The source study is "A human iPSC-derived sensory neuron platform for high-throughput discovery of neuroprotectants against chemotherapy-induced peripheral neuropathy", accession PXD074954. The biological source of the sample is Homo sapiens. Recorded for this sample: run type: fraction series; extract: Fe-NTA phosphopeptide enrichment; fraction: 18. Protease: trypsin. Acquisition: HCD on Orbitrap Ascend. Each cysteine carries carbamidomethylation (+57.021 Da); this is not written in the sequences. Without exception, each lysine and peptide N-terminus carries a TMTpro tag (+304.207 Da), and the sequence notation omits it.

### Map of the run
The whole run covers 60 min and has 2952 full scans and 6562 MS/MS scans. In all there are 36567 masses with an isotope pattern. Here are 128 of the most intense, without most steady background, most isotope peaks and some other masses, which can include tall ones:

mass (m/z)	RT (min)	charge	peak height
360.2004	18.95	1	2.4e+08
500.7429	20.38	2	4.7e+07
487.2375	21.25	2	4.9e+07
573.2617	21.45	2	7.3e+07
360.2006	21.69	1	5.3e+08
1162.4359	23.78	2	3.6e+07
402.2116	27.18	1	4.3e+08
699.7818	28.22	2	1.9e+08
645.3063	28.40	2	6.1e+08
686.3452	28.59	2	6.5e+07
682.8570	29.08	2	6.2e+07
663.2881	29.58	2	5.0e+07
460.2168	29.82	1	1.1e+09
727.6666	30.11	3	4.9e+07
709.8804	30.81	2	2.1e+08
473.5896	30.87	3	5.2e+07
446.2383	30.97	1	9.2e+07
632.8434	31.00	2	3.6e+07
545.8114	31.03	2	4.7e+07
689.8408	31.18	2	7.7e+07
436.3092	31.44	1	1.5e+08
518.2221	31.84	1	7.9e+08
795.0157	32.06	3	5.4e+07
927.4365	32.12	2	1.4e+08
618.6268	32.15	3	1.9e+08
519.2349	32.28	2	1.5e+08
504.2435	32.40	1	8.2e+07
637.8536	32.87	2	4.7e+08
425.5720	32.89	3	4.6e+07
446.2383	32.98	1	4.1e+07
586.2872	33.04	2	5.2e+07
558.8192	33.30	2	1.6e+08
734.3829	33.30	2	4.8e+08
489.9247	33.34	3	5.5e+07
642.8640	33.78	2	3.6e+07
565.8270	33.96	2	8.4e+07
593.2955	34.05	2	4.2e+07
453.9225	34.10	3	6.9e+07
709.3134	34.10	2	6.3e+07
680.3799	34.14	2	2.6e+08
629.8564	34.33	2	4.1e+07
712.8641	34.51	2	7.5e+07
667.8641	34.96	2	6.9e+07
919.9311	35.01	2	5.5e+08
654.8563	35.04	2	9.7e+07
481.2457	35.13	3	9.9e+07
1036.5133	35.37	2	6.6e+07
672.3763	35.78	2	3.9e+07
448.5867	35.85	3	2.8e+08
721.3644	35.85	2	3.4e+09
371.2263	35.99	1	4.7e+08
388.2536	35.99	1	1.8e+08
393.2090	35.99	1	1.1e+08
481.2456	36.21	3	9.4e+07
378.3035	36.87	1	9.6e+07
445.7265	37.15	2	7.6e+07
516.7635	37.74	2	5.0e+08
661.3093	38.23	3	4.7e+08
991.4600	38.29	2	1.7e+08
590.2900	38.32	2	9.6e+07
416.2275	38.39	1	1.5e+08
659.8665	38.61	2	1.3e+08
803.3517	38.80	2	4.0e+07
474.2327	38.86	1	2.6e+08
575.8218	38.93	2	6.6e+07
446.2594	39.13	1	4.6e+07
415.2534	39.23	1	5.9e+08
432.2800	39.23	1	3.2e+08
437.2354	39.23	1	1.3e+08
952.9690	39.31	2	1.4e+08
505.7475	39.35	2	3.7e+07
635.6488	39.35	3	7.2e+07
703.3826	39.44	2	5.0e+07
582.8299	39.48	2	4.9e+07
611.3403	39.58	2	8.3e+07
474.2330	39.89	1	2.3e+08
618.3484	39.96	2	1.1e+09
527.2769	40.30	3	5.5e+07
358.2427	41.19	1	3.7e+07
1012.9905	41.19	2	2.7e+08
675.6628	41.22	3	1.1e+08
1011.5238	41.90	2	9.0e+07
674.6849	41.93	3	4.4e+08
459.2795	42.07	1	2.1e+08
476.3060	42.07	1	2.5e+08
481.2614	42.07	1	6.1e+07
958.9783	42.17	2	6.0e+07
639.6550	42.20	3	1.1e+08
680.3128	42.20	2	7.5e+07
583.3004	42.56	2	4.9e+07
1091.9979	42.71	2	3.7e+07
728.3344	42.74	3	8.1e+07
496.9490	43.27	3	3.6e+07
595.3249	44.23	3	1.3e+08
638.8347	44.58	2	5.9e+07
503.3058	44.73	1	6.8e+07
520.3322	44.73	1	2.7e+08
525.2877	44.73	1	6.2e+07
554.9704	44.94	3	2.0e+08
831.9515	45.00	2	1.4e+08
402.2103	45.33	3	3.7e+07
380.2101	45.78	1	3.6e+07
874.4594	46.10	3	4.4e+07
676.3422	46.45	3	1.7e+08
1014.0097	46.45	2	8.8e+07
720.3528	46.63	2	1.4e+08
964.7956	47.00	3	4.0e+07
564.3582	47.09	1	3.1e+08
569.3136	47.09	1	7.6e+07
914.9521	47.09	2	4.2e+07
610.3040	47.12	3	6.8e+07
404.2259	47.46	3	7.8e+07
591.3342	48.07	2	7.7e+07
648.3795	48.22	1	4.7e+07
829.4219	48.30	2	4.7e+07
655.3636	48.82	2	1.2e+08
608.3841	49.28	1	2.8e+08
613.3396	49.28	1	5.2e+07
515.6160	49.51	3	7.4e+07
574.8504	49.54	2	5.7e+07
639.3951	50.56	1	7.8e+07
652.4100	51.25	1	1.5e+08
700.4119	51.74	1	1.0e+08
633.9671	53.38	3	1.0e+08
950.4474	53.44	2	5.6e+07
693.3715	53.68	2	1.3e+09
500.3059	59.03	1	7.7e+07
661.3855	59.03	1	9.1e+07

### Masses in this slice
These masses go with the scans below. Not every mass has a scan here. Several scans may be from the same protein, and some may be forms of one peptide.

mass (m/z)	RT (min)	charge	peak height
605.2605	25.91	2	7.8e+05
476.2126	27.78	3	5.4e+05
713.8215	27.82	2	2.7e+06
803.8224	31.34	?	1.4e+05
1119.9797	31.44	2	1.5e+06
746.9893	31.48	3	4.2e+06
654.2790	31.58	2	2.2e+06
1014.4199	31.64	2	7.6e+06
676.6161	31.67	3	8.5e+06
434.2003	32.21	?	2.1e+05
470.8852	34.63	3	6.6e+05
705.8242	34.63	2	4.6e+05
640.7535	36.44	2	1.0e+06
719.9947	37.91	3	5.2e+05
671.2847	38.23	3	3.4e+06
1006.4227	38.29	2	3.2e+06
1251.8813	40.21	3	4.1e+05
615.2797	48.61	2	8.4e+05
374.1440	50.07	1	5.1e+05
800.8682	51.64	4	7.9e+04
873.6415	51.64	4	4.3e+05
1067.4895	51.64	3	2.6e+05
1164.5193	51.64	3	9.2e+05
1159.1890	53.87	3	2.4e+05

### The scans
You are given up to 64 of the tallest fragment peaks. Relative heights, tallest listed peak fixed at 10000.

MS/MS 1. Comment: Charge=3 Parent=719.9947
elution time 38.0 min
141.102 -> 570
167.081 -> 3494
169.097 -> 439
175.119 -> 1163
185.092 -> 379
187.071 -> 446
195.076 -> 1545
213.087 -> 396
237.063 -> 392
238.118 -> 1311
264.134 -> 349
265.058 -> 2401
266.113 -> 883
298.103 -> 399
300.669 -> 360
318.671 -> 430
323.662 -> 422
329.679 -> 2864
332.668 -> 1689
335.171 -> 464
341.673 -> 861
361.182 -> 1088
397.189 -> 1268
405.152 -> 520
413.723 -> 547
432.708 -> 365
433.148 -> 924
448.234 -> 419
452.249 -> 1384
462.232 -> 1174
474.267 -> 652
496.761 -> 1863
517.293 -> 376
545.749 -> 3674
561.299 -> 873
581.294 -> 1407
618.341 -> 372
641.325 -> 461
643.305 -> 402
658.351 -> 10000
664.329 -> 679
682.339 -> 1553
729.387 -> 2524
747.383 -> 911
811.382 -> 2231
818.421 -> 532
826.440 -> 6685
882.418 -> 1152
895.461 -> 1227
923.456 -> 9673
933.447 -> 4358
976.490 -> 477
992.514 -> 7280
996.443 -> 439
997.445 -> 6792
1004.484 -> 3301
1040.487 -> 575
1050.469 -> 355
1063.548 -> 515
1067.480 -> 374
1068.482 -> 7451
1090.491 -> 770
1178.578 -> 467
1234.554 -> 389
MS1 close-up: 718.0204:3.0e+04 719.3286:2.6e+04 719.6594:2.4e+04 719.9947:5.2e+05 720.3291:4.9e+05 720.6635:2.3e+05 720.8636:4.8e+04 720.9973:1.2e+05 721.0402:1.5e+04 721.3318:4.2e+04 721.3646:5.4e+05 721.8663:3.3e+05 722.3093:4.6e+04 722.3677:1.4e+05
Top hit: M[Oxidation]ETEADAPS[Phospho]PAPSLGER
Chance of being right: 99%
Protein: Isoform 3 of Chromodomain-helicase-DNA-binding protein 3 (CHD3, Q12873-3) (or a close relative)
Assigned peaks:
141.102: int(AP-CO)
167.081: int(PS-H2O)
169.097: int(AP)
175.119: y1
185.092: int(PS)
187.071: int(AD)
237.063: int(PS[Phospho]-CO)
265.058: int(PS[Phospho])
329.679: y6²⁺
361.182: y3
413.723: y8²⁺
433.148: int(APS[Phospho]P)
448.234: y9-H3PO4²⁺
452.249: b1
474.267: y4
496.761: y10-H3PO4²⁺
517.293: b2-CH4SO
545.749: y10²⁺
561.299: y5
581.294: b2
618.341: b3-CH4SO
641.325: y6-NH3
658.351: y6
664.329: b3-H2O
682.339: b3
729.387: y7
747.383: b4-CH4SO
811.382: b4
818.421: b5-CH4SO
826.440: y8
882.418: b5
895.461: y9-H3PO4
933.447: b6-CH4SO
992.514: y10-H3PO4
997.445: b6
1004.484: b7-CH4SO
1040.487: a7
1050.469: b7-H2O
1063.548: y11-H3PO4
1068.482: b7
1090.491: y10
1178.578: y12-H3PO4
1234.554: b9-H3PO4

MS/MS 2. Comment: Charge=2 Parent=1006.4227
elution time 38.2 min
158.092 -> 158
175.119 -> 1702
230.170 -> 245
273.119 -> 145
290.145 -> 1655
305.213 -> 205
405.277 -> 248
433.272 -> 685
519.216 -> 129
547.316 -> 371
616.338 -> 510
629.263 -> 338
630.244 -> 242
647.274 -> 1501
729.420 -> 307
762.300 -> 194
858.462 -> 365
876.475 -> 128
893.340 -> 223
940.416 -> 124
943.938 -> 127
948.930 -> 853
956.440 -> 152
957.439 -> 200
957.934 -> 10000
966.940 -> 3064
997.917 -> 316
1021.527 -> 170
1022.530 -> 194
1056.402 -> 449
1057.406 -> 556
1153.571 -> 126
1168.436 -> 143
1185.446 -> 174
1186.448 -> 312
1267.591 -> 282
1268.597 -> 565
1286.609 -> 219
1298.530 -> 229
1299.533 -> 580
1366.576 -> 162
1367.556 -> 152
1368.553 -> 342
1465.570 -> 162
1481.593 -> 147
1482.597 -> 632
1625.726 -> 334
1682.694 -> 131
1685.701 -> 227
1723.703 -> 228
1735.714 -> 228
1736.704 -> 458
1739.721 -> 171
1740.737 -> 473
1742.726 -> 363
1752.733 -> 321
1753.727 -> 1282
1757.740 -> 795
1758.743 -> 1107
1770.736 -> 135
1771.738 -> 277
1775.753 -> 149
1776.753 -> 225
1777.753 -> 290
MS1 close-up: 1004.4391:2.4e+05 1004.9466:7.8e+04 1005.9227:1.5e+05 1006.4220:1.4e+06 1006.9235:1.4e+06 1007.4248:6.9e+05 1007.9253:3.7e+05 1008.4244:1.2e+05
Top hit: QNS[Phospho]LEYMDQNDDR
Chance of being right: 99%
Protein: Hepatic and glial cell adhesion molecule (HEPACAM, Q14CZ8)
Assigned peaks:
158.092: y1-NH3
175.119: y1
273.119: y2-NH3
290.145: y2
305.213: whole tag
405.277: a1
433.272: b1
519.216: y4
547.316: b2
616.338: b3-H3PO4
629.263: y5-H2O
630.244: y5-NH3
647.274: y5
729.420: b4-H3PO4
762.300: y6
858.462: b5-H3PO4
893.340: y7
956.440: b5
957.439: prec-H3PO4²⁺
997.917: prec-NH3²⁺
1021.527: b6-H3PO4
1022.530: b6-H3PO4 13C
1056.402: y8
1057.406: y8 13C
1185.446: y9
1267.591: b8-H3PO4
1298.530: y10
1367.556: y11-H3PO4
1481.593: y12-H3PO4

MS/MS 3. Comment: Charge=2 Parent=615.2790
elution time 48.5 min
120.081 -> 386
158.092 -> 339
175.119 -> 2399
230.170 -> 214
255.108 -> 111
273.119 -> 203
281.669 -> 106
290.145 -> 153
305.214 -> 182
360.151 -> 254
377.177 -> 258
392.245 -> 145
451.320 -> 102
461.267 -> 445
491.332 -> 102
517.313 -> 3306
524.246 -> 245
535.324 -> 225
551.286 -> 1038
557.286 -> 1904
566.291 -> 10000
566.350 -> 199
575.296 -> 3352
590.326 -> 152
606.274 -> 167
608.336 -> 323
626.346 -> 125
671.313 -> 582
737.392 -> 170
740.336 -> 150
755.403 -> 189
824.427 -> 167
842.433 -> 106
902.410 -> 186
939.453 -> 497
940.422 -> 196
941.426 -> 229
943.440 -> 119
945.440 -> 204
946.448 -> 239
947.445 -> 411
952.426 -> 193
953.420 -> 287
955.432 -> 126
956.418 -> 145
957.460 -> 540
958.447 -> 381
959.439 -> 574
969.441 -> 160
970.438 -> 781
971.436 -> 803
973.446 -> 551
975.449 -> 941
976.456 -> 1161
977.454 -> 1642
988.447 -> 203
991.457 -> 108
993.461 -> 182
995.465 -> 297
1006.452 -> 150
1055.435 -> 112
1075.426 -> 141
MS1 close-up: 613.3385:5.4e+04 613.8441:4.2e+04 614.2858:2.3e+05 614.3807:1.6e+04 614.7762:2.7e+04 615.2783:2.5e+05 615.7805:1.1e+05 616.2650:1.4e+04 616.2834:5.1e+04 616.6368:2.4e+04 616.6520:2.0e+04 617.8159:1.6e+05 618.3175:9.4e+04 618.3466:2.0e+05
Top hit: SS[Phospho]FFSDR
Chance of being right: 98%
Protein: ATP-dependent RNA helicase DDX3X (DDX3X, O00571)
Assigned peaks:
120.081: Imm-F
158.092: y1-NH3
175.119: y1
273.119: y2-NH3
290.145: y2
305.214: whole tag
360.151: y3-NH3
377.177: y3
392.245: b1
461.267: b2-H3PO4
524.246: y4
566.291: prec-H3PO4²⁺
606.274: prec-H2O²⁺
608.336: b3-H3PO4
671.313: y5
740.336: y6-H3PO4
755.403: b4-H3PO4
842.433: b5-H3PO4
957.460: b6-H3PO4
1055.435: b6

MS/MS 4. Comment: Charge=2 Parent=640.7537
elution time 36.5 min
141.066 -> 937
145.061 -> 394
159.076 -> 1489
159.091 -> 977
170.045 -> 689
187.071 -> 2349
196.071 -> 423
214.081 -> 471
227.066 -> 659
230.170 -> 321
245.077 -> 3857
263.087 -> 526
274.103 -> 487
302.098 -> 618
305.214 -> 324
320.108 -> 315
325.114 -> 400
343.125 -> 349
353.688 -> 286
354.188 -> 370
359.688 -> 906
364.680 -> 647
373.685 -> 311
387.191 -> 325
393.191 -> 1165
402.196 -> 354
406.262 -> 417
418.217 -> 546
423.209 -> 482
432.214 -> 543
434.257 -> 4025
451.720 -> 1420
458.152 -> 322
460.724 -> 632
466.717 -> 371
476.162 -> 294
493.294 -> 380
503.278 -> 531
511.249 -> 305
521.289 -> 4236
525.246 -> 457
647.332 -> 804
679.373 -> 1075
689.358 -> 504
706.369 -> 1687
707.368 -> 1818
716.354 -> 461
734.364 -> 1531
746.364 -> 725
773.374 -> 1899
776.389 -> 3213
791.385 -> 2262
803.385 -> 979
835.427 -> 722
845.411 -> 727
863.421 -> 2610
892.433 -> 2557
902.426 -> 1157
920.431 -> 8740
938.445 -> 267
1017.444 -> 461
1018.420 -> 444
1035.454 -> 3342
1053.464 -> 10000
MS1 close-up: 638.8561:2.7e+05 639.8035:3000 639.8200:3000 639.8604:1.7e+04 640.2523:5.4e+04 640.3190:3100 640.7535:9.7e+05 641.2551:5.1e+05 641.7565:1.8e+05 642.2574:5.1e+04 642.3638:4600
Top hit: ESWS[Phospho]SGED
Chance of being right: 80%
Other contenders: ESWSS[Phospho]GED 15%
Protein: Nestin (NES, P48681)
Assigned peaks (first sequence):
145.061: int(SG)
159.076: int(GE-CO)
159.091: Imm-W
187.071: int(GE)
245.077: y2-H2O
263.087: y2
274.103: int(SGE)
302.098: y3-H2O
305.214: whole tag
320.108: y3
406.262: a1
434.257: b1
476.162: y5-H3PO4
493.294: a2
503.278: b2-H2O
521.289: b2
679.373: a3
689.358: b3-H2O
707.368: b3
776.389: b4-H3PO4
863.421: b5-H3PO4
1018.420: b6

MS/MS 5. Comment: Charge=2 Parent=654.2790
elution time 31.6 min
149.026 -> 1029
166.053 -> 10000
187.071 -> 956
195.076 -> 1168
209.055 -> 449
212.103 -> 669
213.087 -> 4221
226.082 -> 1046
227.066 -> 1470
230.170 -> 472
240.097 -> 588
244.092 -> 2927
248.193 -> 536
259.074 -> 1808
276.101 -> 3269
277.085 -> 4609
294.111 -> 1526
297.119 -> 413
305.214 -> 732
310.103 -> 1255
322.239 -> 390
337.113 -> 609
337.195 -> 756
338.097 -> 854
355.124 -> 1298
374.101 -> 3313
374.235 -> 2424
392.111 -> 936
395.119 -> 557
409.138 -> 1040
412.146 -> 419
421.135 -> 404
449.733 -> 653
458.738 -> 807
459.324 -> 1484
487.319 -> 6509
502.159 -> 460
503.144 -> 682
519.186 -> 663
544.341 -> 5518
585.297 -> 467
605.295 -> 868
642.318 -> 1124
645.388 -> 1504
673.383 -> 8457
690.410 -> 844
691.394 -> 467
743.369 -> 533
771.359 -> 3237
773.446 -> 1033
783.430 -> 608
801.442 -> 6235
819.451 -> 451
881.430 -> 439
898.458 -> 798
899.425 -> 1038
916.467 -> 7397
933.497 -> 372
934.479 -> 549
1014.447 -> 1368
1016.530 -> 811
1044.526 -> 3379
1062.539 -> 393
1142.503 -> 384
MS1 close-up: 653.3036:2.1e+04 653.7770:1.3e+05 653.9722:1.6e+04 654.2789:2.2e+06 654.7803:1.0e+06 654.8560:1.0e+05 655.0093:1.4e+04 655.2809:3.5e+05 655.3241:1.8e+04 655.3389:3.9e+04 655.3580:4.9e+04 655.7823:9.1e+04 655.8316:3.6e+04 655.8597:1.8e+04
Top hit: S[Phospho]LGEQDQM[Oxidation]
Chance of being right: 99%
Protein: Nestin (NES, P48681)
Assigned peaks:
166.053: y1
187.071: int(GE)
244.092: int(QD)
276.101: y2-H2O
277.085: y2-NH3
294.111: y2
305.214: whole tag
392.111: y3-NH3
409.138: y3
487.319: b2-H3PO4
519.186: y4-H2O
544.341: b3-H3PO4
585.297: b2
605.295: prec-H3PO4²⁺
642.318: b3
673.383: b4-H3PO4
743.369: a4
771.359: b4
801.442: b5-H3PO4
899.425: b5
916.467: b6-H3PO4
1014.447: b6
1044.526: b7-H3PO4
1142.503: b7

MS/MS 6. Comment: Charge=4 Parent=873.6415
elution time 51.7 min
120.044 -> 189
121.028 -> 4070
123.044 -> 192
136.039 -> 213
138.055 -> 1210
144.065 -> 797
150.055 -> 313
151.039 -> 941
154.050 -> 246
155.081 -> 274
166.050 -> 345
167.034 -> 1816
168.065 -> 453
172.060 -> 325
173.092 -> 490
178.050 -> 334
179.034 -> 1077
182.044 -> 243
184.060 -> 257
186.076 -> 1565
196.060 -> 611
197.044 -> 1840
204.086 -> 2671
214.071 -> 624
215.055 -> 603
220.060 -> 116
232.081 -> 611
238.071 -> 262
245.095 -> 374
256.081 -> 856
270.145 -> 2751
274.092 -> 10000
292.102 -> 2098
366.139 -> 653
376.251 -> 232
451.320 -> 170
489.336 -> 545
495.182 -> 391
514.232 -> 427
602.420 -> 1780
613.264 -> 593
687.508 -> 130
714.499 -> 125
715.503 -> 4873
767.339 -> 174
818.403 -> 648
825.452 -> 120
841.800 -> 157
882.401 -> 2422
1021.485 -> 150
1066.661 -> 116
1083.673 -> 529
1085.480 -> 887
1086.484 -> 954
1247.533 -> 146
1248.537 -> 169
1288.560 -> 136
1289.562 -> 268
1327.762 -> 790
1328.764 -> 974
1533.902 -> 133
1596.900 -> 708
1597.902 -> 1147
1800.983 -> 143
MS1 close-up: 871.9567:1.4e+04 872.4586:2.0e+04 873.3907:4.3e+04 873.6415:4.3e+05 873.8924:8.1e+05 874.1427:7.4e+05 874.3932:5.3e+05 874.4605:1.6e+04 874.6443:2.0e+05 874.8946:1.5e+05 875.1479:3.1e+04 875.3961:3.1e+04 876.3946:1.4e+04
Top hit: ALLIPPSSPM[Oxidation]PGP with O-linked sugar of composition HexNAc2Hex2NeuAc4 (+1894.646 Da); the site is not settled
Chance of being right: 90%
Protein: Brevican core protein (BCAN, Q96GW7)
Assigned peaks:
138.055: ox HexNAc fragment
144.065: ox HexNAc fragment
155.081: y2-H2O
168.065: ox HexNAc-2H2O
173.092: y2
186.076: ox HexNAc-H2O
204.086: ox HexNAc
245.095: int(PM[Oxidation])
270.145: y3
274.092: ox NeuAc-H2O
292.102: ox NeuAc
366.139: ox HexHexNAc
376.251: b1
489.336: b2
514.232: y5
602.420: b3
613.264: int(PPSSPM[Oxidation])
687.508: a4
715.503: b4
767.339: y8-H2O
818.403: y9-CH4SO
882.401: y9
1083.673: b8
1327.762: b10
1328.764: b10 13C
1596.900: Y0
1597.902: Y0 13C

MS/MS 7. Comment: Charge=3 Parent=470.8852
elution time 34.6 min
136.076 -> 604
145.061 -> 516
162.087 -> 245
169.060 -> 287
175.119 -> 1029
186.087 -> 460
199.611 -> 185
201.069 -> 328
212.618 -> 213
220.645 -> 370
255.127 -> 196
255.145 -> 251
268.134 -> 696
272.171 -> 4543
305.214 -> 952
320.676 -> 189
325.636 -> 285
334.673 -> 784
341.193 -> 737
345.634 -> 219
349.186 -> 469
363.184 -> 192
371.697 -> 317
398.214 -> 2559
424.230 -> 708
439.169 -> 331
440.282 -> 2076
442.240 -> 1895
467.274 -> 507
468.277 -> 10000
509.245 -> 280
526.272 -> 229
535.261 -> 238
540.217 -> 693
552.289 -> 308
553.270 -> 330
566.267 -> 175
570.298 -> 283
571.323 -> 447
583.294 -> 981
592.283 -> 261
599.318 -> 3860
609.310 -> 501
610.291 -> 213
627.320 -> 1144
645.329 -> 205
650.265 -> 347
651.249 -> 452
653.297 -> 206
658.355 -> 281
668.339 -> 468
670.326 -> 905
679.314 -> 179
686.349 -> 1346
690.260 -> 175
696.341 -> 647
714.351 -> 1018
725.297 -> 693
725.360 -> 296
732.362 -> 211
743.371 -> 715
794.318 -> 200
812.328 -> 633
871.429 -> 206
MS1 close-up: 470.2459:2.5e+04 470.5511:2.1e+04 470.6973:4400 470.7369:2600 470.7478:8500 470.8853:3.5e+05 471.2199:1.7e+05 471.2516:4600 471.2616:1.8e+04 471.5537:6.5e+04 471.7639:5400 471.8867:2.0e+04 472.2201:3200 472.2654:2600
Top hit: YMSGQTS[Phospho]PR
Chance of being right: 99%
Protein: Rab5 GDP/GTP exchange factor (RABGEF1, Q9UJ41)
Assigned peaks:
136.076: Imm-Y
145.061: int(SG)
175.119: y1
186.087: int(GQ)
255.145: y2-NH3
272.171: y2
305.214: whole tag
325.636: y5-H2O²⁺
341.193: y3-H3PO4
439.169: y3
440.282: a1
442.240: y4-H3PO4
468.277: b1
540.217: y4
570.298: y5-H3PO4
571.323: a2
599.318: b2
627.320: y6-H3PO4
650.265: y5-H2O
651.249: y5-NH3
658.355: a3
668.339: b3-H2O
686.349: b3
714.351: y7-H3PO4
725.297: y6
725.360: b4-H2O
743.371: b4
794.318: y7-H2O
812.328: y7
871.429: b5

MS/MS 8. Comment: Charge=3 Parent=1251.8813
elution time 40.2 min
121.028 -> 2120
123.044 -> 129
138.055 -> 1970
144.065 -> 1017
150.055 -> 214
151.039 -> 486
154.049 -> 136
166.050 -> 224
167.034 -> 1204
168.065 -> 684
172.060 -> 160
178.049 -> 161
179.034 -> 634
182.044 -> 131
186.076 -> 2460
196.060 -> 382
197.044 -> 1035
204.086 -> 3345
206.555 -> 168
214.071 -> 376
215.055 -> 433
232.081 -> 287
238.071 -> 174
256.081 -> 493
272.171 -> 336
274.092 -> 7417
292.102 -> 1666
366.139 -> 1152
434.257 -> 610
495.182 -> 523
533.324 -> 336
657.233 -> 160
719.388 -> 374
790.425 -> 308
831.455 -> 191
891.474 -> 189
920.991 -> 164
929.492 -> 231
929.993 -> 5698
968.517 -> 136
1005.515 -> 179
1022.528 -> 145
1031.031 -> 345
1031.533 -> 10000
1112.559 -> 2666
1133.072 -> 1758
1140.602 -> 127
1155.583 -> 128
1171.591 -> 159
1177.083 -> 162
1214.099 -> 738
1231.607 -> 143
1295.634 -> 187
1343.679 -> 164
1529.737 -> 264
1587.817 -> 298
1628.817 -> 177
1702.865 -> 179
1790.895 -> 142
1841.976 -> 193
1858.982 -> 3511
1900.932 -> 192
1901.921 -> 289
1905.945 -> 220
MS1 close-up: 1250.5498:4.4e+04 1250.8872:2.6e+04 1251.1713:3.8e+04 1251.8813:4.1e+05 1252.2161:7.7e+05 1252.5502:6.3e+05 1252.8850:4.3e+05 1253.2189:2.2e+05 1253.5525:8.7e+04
Top hit: EVGEATGGPELSGVPR plus O-linked sugar of composition HexNAc2Hex2NeuAc4 (+1894.646 Da), site not determined
Chance of being right: 90%
Protein: Brevican core protein (BCAN, Q96GW7)
Assigned peaks:
138.055: ox HexNAc fragment
144.065: ox HexNAc fragment
168.065: ox HexNAc-2H2O
186.076: ox HexNAc-H2O
204.086: ox HexNAc
272.171: y2
274.092: ox NeuAc-H2O
292.102: ox NeuAc
366.139: ox HexHexNAc
434.257: b1
533.324: b2
657.233: ox HexHexNAcNeuAc
719.388: b4
790.425: b5
891.474: b6
929.993: Y0²⁺
968.517: y10
1005.515: b8
1031.533: Y1²⁺
1140.602: y12
1231.607: b10
1587.817: b14
1858.982: Y0

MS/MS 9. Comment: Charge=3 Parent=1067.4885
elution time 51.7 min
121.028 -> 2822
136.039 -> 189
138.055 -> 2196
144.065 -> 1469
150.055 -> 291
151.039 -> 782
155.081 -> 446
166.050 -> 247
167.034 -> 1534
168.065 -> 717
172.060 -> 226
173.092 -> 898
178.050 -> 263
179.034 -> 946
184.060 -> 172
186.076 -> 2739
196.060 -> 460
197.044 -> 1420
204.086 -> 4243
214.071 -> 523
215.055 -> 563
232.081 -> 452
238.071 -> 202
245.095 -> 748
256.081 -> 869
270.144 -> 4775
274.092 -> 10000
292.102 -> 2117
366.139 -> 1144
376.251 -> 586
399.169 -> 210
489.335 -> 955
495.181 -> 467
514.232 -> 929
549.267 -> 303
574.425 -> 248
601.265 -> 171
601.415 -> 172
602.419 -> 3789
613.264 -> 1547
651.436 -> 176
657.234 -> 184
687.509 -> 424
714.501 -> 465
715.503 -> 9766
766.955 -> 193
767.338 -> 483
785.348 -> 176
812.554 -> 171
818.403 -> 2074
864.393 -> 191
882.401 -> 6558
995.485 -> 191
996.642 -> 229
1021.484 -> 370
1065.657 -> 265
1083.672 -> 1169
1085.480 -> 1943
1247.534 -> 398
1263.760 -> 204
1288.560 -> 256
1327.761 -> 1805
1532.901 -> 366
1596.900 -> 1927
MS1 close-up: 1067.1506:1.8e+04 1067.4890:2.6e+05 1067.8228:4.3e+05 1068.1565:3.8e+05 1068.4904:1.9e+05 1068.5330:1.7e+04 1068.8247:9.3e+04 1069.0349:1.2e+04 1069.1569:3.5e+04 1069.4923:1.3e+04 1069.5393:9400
Top hit: ALLIPPSSPM[Oxidation]PGP, carrying O-linked sugar of composition HexNAc2Hex2NeuAc3 (+1603.551 Da) at an undetermined site
Chance of being right: 90%
Protein: Brevican core protein (BCAN, Q96GW7)
Assigned peaks:
138.055: ox HexNAc fragment
144.065: ox HexNAc fragment
155.081: y2-H2O
168.065: ox HexNAc-2H2O
173.092: y2
186.076: ox HexNAc-H2O
204.086: ox HexNAc
245.095: int(PM[Oxidation])
270.144: y3
274.092: ox NeuAc-H2O
292.102: ox NeuAc
366.139: ox HexHexNAc
376.251: b1
399.169: y4-H2O
489.335: b2
514.232: y5
574.425: a3
601.265: y6
602.419: b3
613.264: int(PPSSPM[Oxidation])
657.234: ox HexHexNAcNeuAc
687.509: a4
715.503: b4
767.338: y8-H2O
785.348: y8
812.554: b5
818.403: y9-CH4SO
864.393: y9-H2O
882.401: y9
995.485: y10
996.642: b7
1065.657: b8-H2O
1083.672: b8
1263.760: b10-CH4SO
1327.761: b10
1596.900: Y0

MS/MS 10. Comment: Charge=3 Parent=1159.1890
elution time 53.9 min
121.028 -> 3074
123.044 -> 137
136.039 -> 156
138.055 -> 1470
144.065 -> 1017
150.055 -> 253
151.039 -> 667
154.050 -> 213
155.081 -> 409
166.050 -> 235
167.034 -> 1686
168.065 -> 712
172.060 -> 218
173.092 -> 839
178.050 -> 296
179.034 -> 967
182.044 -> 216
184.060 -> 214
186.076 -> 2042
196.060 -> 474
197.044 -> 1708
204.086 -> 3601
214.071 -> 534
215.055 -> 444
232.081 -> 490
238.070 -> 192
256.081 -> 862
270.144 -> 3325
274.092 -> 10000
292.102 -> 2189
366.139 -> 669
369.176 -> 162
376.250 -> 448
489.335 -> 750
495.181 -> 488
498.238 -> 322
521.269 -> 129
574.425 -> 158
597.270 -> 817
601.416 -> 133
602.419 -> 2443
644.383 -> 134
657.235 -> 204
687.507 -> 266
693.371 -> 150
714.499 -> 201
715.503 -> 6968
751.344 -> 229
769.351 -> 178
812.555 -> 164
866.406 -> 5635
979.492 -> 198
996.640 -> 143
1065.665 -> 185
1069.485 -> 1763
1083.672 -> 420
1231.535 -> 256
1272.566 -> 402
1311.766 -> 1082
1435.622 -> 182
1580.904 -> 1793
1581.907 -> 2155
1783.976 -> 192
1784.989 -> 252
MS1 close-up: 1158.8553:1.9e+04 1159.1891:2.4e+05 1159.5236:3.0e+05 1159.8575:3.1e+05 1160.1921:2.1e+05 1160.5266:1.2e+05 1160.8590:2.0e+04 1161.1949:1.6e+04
Top hit: ALLIPPSSPMPGP, carrying O-linked sugar of composition HexNAc2Hex2NeuAc4 (+1894.646 Da) at an undetermined site
Chance of being right: 90%
Protein: Brevican core protein (BCAN, Q96GW7)
Assigned peaks:
138.055: ox HexNAc fragment
144.065: ox HexNAc fragment
155.081: y2-H2O
168.065: ox HexNAc-2H2O
173.092: y2
186.076: ox HexNAc-H2O
204.086: ox HexNAc
270.144: y3
274.092: ox NeuAc-H2O
292.102: ox NeuAc
366.139: ox HexHexNAc
369.176: int(PPSS)
376.250: b1
489.335: b2
498.238: y5
574.425: a3
597.270: int(PPSSPM)
602.419: b3
657.235: ox HexHexNAcNeuAc
687.507: a4
715.503: b4
751.344: y8-H2O
769.351: y8
812.555: b5
866.406: y9
979.492: y10
996.640: b7
1065.665: b8-H2O
1083.672: b8
1311.766: b10
1580.904: Y0
1581.907: Y0 13C
1783.976: Y1
1784.989: Y1 13C

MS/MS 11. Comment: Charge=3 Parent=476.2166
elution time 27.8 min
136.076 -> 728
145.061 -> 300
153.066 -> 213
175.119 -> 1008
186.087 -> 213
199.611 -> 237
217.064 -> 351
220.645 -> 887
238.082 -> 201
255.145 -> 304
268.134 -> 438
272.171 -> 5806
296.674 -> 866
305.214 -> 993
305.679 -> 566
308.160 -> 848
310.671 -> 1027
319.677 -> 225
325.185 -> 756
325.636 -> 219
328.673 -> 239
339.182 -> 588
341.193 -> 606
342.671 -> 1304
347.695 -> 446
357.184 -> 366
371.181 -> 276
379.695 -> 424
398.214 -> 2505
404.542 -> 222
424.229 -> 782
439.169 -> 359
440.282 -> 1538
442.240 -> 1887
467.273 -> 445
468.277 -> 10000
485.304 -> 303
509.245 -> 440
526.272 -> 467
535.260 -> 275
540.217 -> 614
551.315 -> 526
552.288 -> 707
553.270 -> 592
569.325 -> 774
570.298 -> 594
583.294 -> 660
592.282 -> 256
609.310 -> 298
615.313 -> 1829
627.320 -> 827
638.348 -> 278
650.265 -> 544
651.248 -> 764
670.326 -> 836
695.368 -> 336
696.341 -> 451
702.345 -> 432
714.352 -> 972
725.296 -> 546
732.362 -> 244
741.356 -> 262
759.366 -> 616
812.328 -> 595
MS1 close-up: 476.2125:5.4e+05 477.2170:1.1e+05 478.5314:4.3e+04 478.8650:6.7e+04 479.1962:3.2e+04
Against scan 7, the neutral mass is about 15.99 Da heavier. Shared peaks include that scan's b1, y1, y2, y3, y4, y6 and y7. Shifted by that mass: scan 7's b2 to 615.313, b3 to 702.345, b4 to 759.366.
Top hit: YM[Oxidation]SGQTS[Phospho]PR
Chance of being right: 99%
Protein: Rab5 GDP/GTP exchange factor (RABGEF1, Q9UJ41)
Assigned peaks:
136.076: Imm-Y
145.061: int(SG)
175.119: y1
186.087: int(GQ)
255.145: y2-NH3
272.171: y2
305.214: whole tag
325.636: y5-H2O²⁺
341.193: y3-H3PO4
439.169: y3
440.282: a1
442.240: y4-H3PO4
468.277: b1
540.217: y4
551.315: b2-CH4SO
570.298: y5-H3PO4
615.313: b2
627.320: y6-H3PO4
638.348: b3-CH4SO
650.265: y5-H2O
651.248: y5-NH3
695.368: b4-CH4SO
702.345: b3
714.352: y7-H3PO4
725.296: y6
741.356: b4-H2O
759.366: b4
812.328: y7

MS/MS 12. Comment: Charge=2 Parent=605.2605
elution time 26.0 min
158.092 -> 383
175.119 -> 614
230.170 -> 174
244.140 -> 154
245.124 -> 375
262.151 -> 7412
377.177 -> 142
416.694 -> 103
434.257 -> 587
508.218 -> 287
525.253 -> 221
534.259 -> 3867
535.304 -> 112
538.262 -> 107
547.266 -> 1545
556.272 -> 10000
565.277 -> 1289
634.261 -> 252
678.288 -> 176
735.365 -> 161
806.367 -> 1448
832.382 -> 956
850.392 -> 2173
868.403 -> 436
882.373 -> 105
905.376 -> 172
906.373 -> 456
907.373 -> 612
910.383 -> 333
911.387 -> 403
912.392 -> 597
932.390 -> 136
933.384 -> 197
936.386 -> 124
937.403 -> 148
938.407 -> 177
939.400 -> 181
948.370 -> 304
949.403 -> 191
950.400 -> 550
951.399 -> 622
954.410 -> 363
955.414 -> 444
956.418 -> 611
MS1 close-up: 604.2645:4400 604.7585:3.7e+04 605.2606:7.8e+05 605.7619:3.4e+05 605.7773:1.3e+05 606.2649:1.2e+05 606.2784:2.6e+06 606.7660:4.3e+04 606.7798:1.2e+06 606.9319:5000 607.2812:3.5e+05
Top hit: ETS[Phospho]MDSR
Chance of being right: 98%
Protein: PC4 and SFRS1-interacting protein (PSIP1, O75475)
Assigned peaks:
158.092: y1-NH3
175.119: y1
244.140: y2-H2O
245.124: y2-NH3
262.151: y2
377.177: y3
434.257: b1
508.218: y4
535.304: b2
556.272: prec-H3PO4²⁺
678.288: y6-H3PO4
735.365: b4-H3PO4
850.392: b5-H3PO4
948.370: b5

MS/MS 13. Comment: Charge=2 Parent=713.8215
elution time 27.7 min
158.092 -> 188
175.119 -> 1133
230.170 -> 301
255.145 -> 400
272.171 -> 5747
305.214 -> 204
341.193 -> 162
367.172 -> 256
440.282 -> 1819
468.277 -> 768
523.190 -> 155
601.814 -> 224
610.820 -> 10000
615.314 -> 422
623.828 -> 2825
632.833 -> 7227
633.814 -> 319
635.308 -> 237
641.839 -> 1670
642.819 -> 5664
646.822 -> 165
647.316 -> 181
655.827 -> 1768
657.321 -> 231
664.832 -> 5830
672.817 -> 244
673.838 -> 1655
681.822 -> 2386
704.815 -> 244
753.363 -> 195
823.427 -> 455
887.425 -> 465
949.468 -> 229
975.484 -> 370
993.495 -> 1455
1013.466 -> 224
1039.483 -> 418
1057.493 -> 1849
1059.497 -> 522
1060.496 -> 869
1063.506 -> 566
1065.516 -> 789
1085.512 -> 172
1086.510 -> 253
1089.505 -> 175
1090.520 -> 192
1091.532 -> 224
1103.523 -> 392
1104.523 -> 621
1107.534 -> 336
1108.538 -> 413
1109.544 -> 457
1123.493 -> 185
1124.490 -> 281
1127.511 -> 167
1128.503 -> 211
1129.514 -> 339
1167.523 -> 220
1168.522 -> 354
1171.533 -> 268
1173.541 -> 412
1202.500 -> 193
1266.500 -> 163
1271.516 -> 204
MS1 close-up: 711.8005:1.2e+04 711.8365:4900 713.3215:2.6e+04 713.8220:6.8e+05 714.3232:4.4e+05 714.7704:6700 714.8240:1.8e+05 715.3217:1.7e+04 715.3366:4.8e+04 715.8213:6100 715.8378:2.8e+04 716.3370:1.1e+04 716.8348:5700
Same neutral mass as scan 11, at another charge and at about the same time. Shared peaks include that scan's b1, b2, y1 and y2.
Top hit: YM[Oxidation]SGQTS[Phospho]PR
Chance of being right: 98%
Protein: Rab5 GDP/GTP exchange factor (RABGEF1, Q9UJ41)
Assigned peaks:
158.092: y1-NH3
175.119: y1
255.145: y2-NH3
272.171: y2
305.214: whole tag
341.193: y3-H3PO4
440.282: a1
468.277: b1
523.190: y4-NH3
615.314: b2
664.832: prec-H3PO4²⁺
681.822: prec-CH4SO²⁺
704.815: prec-H2O²⁺
823.427: b5-CH4SO
887.425: b5
1057.493: b7-H3PO4

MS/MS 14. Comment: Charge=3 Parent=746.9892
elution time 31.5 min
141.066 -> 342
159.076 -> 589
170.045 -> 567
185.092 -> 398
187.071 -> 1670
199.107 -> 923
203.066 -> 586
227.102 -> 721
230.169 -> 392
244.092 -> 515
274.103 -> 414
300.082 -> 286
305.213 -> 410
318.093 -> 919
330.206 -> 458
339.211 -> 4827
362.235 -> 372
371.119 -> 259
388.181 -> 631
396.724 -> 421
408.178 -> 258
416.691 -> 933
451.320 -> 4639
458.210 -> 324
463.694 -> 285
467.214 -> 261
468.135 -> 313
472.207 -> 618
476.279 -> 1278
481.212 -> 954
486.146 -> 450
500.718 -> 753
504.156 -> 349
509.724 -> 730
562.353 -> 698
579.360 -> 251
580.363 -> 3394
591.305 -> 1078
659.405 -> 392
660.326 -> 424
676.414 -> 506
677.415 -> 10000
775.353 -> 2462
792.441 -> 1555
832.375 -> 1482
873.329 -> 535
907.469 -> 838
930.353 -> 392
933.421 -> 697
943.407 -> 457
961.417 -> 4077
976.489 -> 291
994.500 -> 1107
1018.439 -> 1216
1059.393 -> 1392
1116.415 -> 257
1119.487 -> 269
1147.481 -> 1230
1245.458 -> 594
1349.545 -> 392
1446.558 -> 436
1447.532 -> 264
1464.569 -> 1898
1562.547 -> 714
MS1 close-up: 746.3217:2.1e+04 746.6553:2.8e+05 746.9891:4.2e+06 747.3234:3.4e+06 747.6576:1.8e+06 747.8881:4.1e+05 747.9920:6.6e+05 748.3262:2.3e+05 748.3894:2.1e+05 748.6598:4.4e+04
Top hit: GNDS[Phospho]DGEGESDDPEK
Chance of being right: 99%
Protein: Vacuolar protein sorting-associated protein 4B (VPS4B, O75351)
Assigned peaks:
159.076: int(GE-CO)
187.071: int(GE)
199.107: int(PE-CO)
203.066: int(SD)
227.102: int(PE)
244.092: int(GEG)
274.103: int(GES)
300.082: int(SDD-H2O)
305.213: whole tag
318.093: int(SDD)
330.206: y3-H2O²⁺
339.211: y3²⁺
362.235: b1
396.724: y4²⁺
451.320: y1
476.279: b2
562.353: y2-H2O
580.363: y2
591.305: b3
659.405: y3-H2O
660.326: b4-H3PO4
677.415: y3
775.353: b5-H3PO4
792.441: y4
832.375: b6-H3PO4
873.329: b5
907.469: y5
930.353: b6
961.417: b7-H3PO4
976.489: y6-H2O
994.500: y6
1018.439: b8-H3PO4
1059.393: b7
1116.415: b8
1147.481: b9-H3PO4
1245.458: b9
1349.545: b11-H3PO4
1464.569: b12-H3PO4
1562.547: b12

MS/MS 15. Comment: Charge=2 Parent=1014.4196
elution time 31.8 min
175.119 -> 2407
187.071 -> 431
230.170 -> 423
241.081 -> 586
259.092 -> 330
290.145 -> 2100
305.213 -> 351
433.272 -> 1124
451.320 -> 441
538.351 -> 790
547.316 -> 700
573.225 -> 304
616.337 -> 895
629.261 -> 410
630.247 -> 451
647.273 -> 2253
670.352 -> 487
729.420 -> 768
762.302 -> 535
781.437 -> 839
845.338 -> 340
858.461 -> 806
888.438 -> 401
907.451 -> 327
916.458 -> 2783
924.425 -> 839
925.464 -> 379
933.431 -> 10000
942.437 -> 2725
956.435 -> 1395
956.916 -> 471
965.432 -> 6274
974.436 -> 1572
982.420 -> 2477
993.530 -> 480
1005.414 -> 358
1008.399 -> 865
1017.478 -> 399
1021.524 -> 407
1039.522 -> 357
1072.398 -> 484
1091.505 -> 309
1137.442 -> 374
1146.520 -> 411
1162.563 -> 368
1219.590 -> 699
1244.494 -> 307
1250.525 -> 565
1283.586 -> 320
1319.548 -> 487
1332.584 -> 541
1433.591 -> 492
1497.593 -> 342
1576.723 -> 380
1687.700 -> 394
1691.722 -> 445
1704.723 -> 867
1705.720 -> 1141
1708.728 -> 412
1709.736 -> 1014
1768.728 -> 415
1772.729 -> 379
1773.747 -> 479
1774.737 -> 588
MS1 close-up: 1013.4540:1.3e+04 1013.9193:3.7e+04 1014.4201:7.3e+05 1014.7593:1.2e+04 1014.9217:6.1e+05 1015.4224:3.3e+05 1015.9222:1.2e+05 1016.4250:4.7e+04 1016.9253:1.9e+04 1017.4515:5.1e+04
Relative to scan 2, this peptide measures about 15.99 Da heavier. Recurring here: that scan's b1, b2, b5, y1, y2, y5 and y6. Shifted by that mass: that scan's y8 to 1072.398.
Top hit: QNS[Phospho]LEYM[Oxidation]DQNDDR
Chance of being right: 99%
Protein: Hepatic and glial cell adhesion molecule (HEPACAM, Q14CZ8)
Assigned peaks:
175.119: y1
290.145: y2
305.213: whole tag
433.272: b1
547.316: b2
616.337: b3-H3PO4
629.261: y5-H2O
630.247: y5-NH3
647.273: y5
729.420: b4-H3PO4
762.302: y6
845.338: y7-CH4SO
858.461: b5-H3PO4
956.435: b5
965.432: prec-H3PO4²⁺
982.420: prec-CH4SO²⁺
1005.414: prec-H2O²⁺
1008.399: y8-CH4SO
1021.524: b6-H3PO4
1072.398: y8
1137.442: y9-CH4SO
1250.525: y10-CH4SO
1283.586: b8-H3PO4
1497.593: y12-H3PO4

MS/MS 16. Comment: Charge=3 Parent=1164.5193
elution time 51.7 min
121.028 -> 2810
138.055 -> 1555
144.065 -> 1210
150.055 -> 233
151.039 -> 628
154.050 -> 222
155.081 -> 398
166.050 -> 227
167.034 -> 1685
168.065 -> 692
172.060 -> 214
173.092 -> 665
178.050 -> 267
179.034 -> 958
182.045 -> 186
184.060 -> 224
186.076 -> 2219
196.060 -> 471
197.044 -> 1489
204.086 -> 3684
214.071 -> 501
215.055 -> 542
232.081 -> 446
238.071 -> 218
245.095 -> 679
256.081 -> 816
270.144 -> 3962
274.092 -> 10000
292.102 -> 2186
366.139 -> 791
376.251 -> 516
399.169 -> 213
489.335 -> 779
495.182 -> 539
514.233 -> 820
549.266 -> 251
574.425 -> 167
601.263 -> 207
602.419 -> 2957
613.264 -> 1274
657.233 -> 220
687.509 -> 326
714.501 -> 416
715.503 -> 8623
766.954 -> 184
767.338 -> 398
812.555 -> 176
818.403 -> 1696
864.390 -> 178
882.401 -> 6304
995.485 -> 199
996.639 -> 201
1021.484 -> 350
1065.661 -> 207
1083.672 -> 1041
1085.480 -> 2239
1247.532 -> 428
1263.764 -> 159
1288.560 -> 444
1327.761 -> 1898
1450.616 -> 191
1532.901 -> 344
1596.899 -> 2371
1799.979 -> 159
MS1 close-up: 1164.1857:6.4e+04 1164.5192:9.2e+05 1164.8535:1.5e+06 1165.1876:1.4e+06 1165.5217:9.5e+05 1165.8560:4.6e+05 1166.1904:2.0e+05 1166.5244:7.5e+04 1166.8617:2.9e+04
Top hit: ALLIPPSSPM[Oxidation]PGP plus O-linked sugar of composition HexNAc2Hex2NeuAc4 (+1894.646 Da), site not determined
Chance of being right: 90%
Protein: Brevican core protein (BCAN, Q96GW7)
Assigned peaks:
138.055: ox HexNAc fragment
144.065: ox HexNAc fragment
155.081: y2-H2O
168.065: ox HexNAc-2H2O
173.092: y2
186.076: ox HexNAc-H2O
204.086: ox HexNAc
245.095: int(PM[Oxidation])
270.144: y3
274.092: ox NeuAc-H2O
292.102: ox NeuAc
366.139: ox HexHexNAc
376.251: b1
399.169: y4-H2O
489.335: b2
514.233: y5
574.425: a3
601.263: y6
602.419: b3
613.264: int(PPSSPM[Oxidation])
657.233: ox HexHexNAcNeuAc
687.509: a4
715.503: b4
767.338: y8-H2O
812.555: b5
818.403: y9-CH4SO
864.390: y9-H2O
882.401: y9
995.485: y10
996.639: b7
1065.661: b8-H2O
1083.672: b8
1263.764: b10-CH4SO
1327.761: b10
1596.899: Y0
1799.979: Y1

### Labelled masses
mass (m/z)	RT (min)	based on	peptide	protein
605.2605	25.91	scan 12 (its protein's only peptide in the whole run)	ETS[Phospho]MDSR	PSIP1 (rests on one peptide)
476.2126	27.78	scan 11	YM[Oxidation]SGQTS[Phospho]PR	RABGEF1
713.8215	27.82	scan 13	YM[Oxidation]SGQTS[Phospho]PR	RABGEF1
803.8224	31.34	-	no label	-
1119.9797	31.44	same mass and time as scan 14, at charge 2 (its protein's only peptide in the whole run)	GNDS[Phospho]DGEGESDDPEK	VPS4B (rests on one peptide)
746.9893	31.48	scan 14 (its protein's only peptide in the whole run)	GNDS[Phospho]DGEGESDDPEK	VPS4B (rests on one peptide)
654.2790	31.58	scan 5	S[Phospho]LGEQDQM[Oxidation]	NES
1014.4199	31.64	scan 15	QNS[Phospho]LEYM[Oxidation]DQNDDR	HEPACAM
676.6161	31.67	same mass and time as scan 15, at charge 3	QNS[Phospho]LEYM[Oxidation]DQNDDR	HEPACAM
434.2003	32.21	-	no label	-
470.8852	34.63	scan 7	YMSGQTS[Phospho]PR	RABGEF1
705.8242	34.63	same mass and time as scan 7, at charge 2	YMSGQTS[Phospho]PR	RABGEF1
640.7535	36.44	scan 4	ESWS[Phospho]SGED (site uncertain)	NES
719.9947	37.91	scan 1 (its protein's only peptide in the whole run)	M[Oxidation]ETEADAPS[Phospho]PAPSLGER	CHD3 (or a close relative) (rests on one peptide)
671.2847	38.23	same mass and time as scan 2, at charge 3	QNS[Phospho]LEYMDQNDDR	HEPACAM
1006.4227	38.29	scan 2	QNS[Phospho]LEYMDQNDDR	HEPACAM
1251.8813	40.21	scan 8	EVGEATGGPELSGVPR, carrying O-linked sugar of composition HexNAc2Hex2NeuAc4 (+1894.646 Da) at an undetermined site	BCAN
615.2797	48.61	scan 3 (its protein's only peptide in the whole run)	SS[Phospho]FFSDR	DDX3X (rests on one peptide)
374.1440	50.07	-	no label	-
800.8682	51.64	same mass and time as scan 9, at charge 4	ALLIPPSSPM[Oxidation]PGP and O-linked sugar of composition HexNAc2Hex2NeuAc3 (+1603.551 Da), position not fixed by the fragments	BCAN
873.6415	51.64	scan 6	ALLIPPSSPM[Oxidation]PGP plus O-linked sugar of composition HexNAc2Hex2NeuAc4 (+1894.646 Da), site not determined	BCAN
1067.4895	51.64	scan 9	ALLIPPSSPM[Oxidation]PGP and O-linked sugar of composition HexNAc2Hex2NeuAc3 (+1603.551 Da), position not fixed by the fragments	BCAN
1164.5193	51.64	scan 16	ALLIPPSSPM[Oxidation]PGP with O-linked sugar of composition HexNAc2Hex2NeuAc4 (+1894.646 Da); the site is not settled	BCAN
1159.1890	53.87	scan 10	ALLIPPSSPMPGP, carrying O-linked sugar of composition HexNAc2Hex2NeuAc4 (+1894.646 Da) at an undetermined site	BCAN

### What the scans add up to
- Scans 4 and 5: 2 peptides of Nestin (NES, P48681). These scans cover residues 768-775 and 1614-1621 of its 1621 residues.
- Scans 6, 8, 9, 10 and 16: 2 peptides of Brevican core protein (BCAN, Q96GW7). These scans cover residues 564-579 and 899-911 of its 911 residues.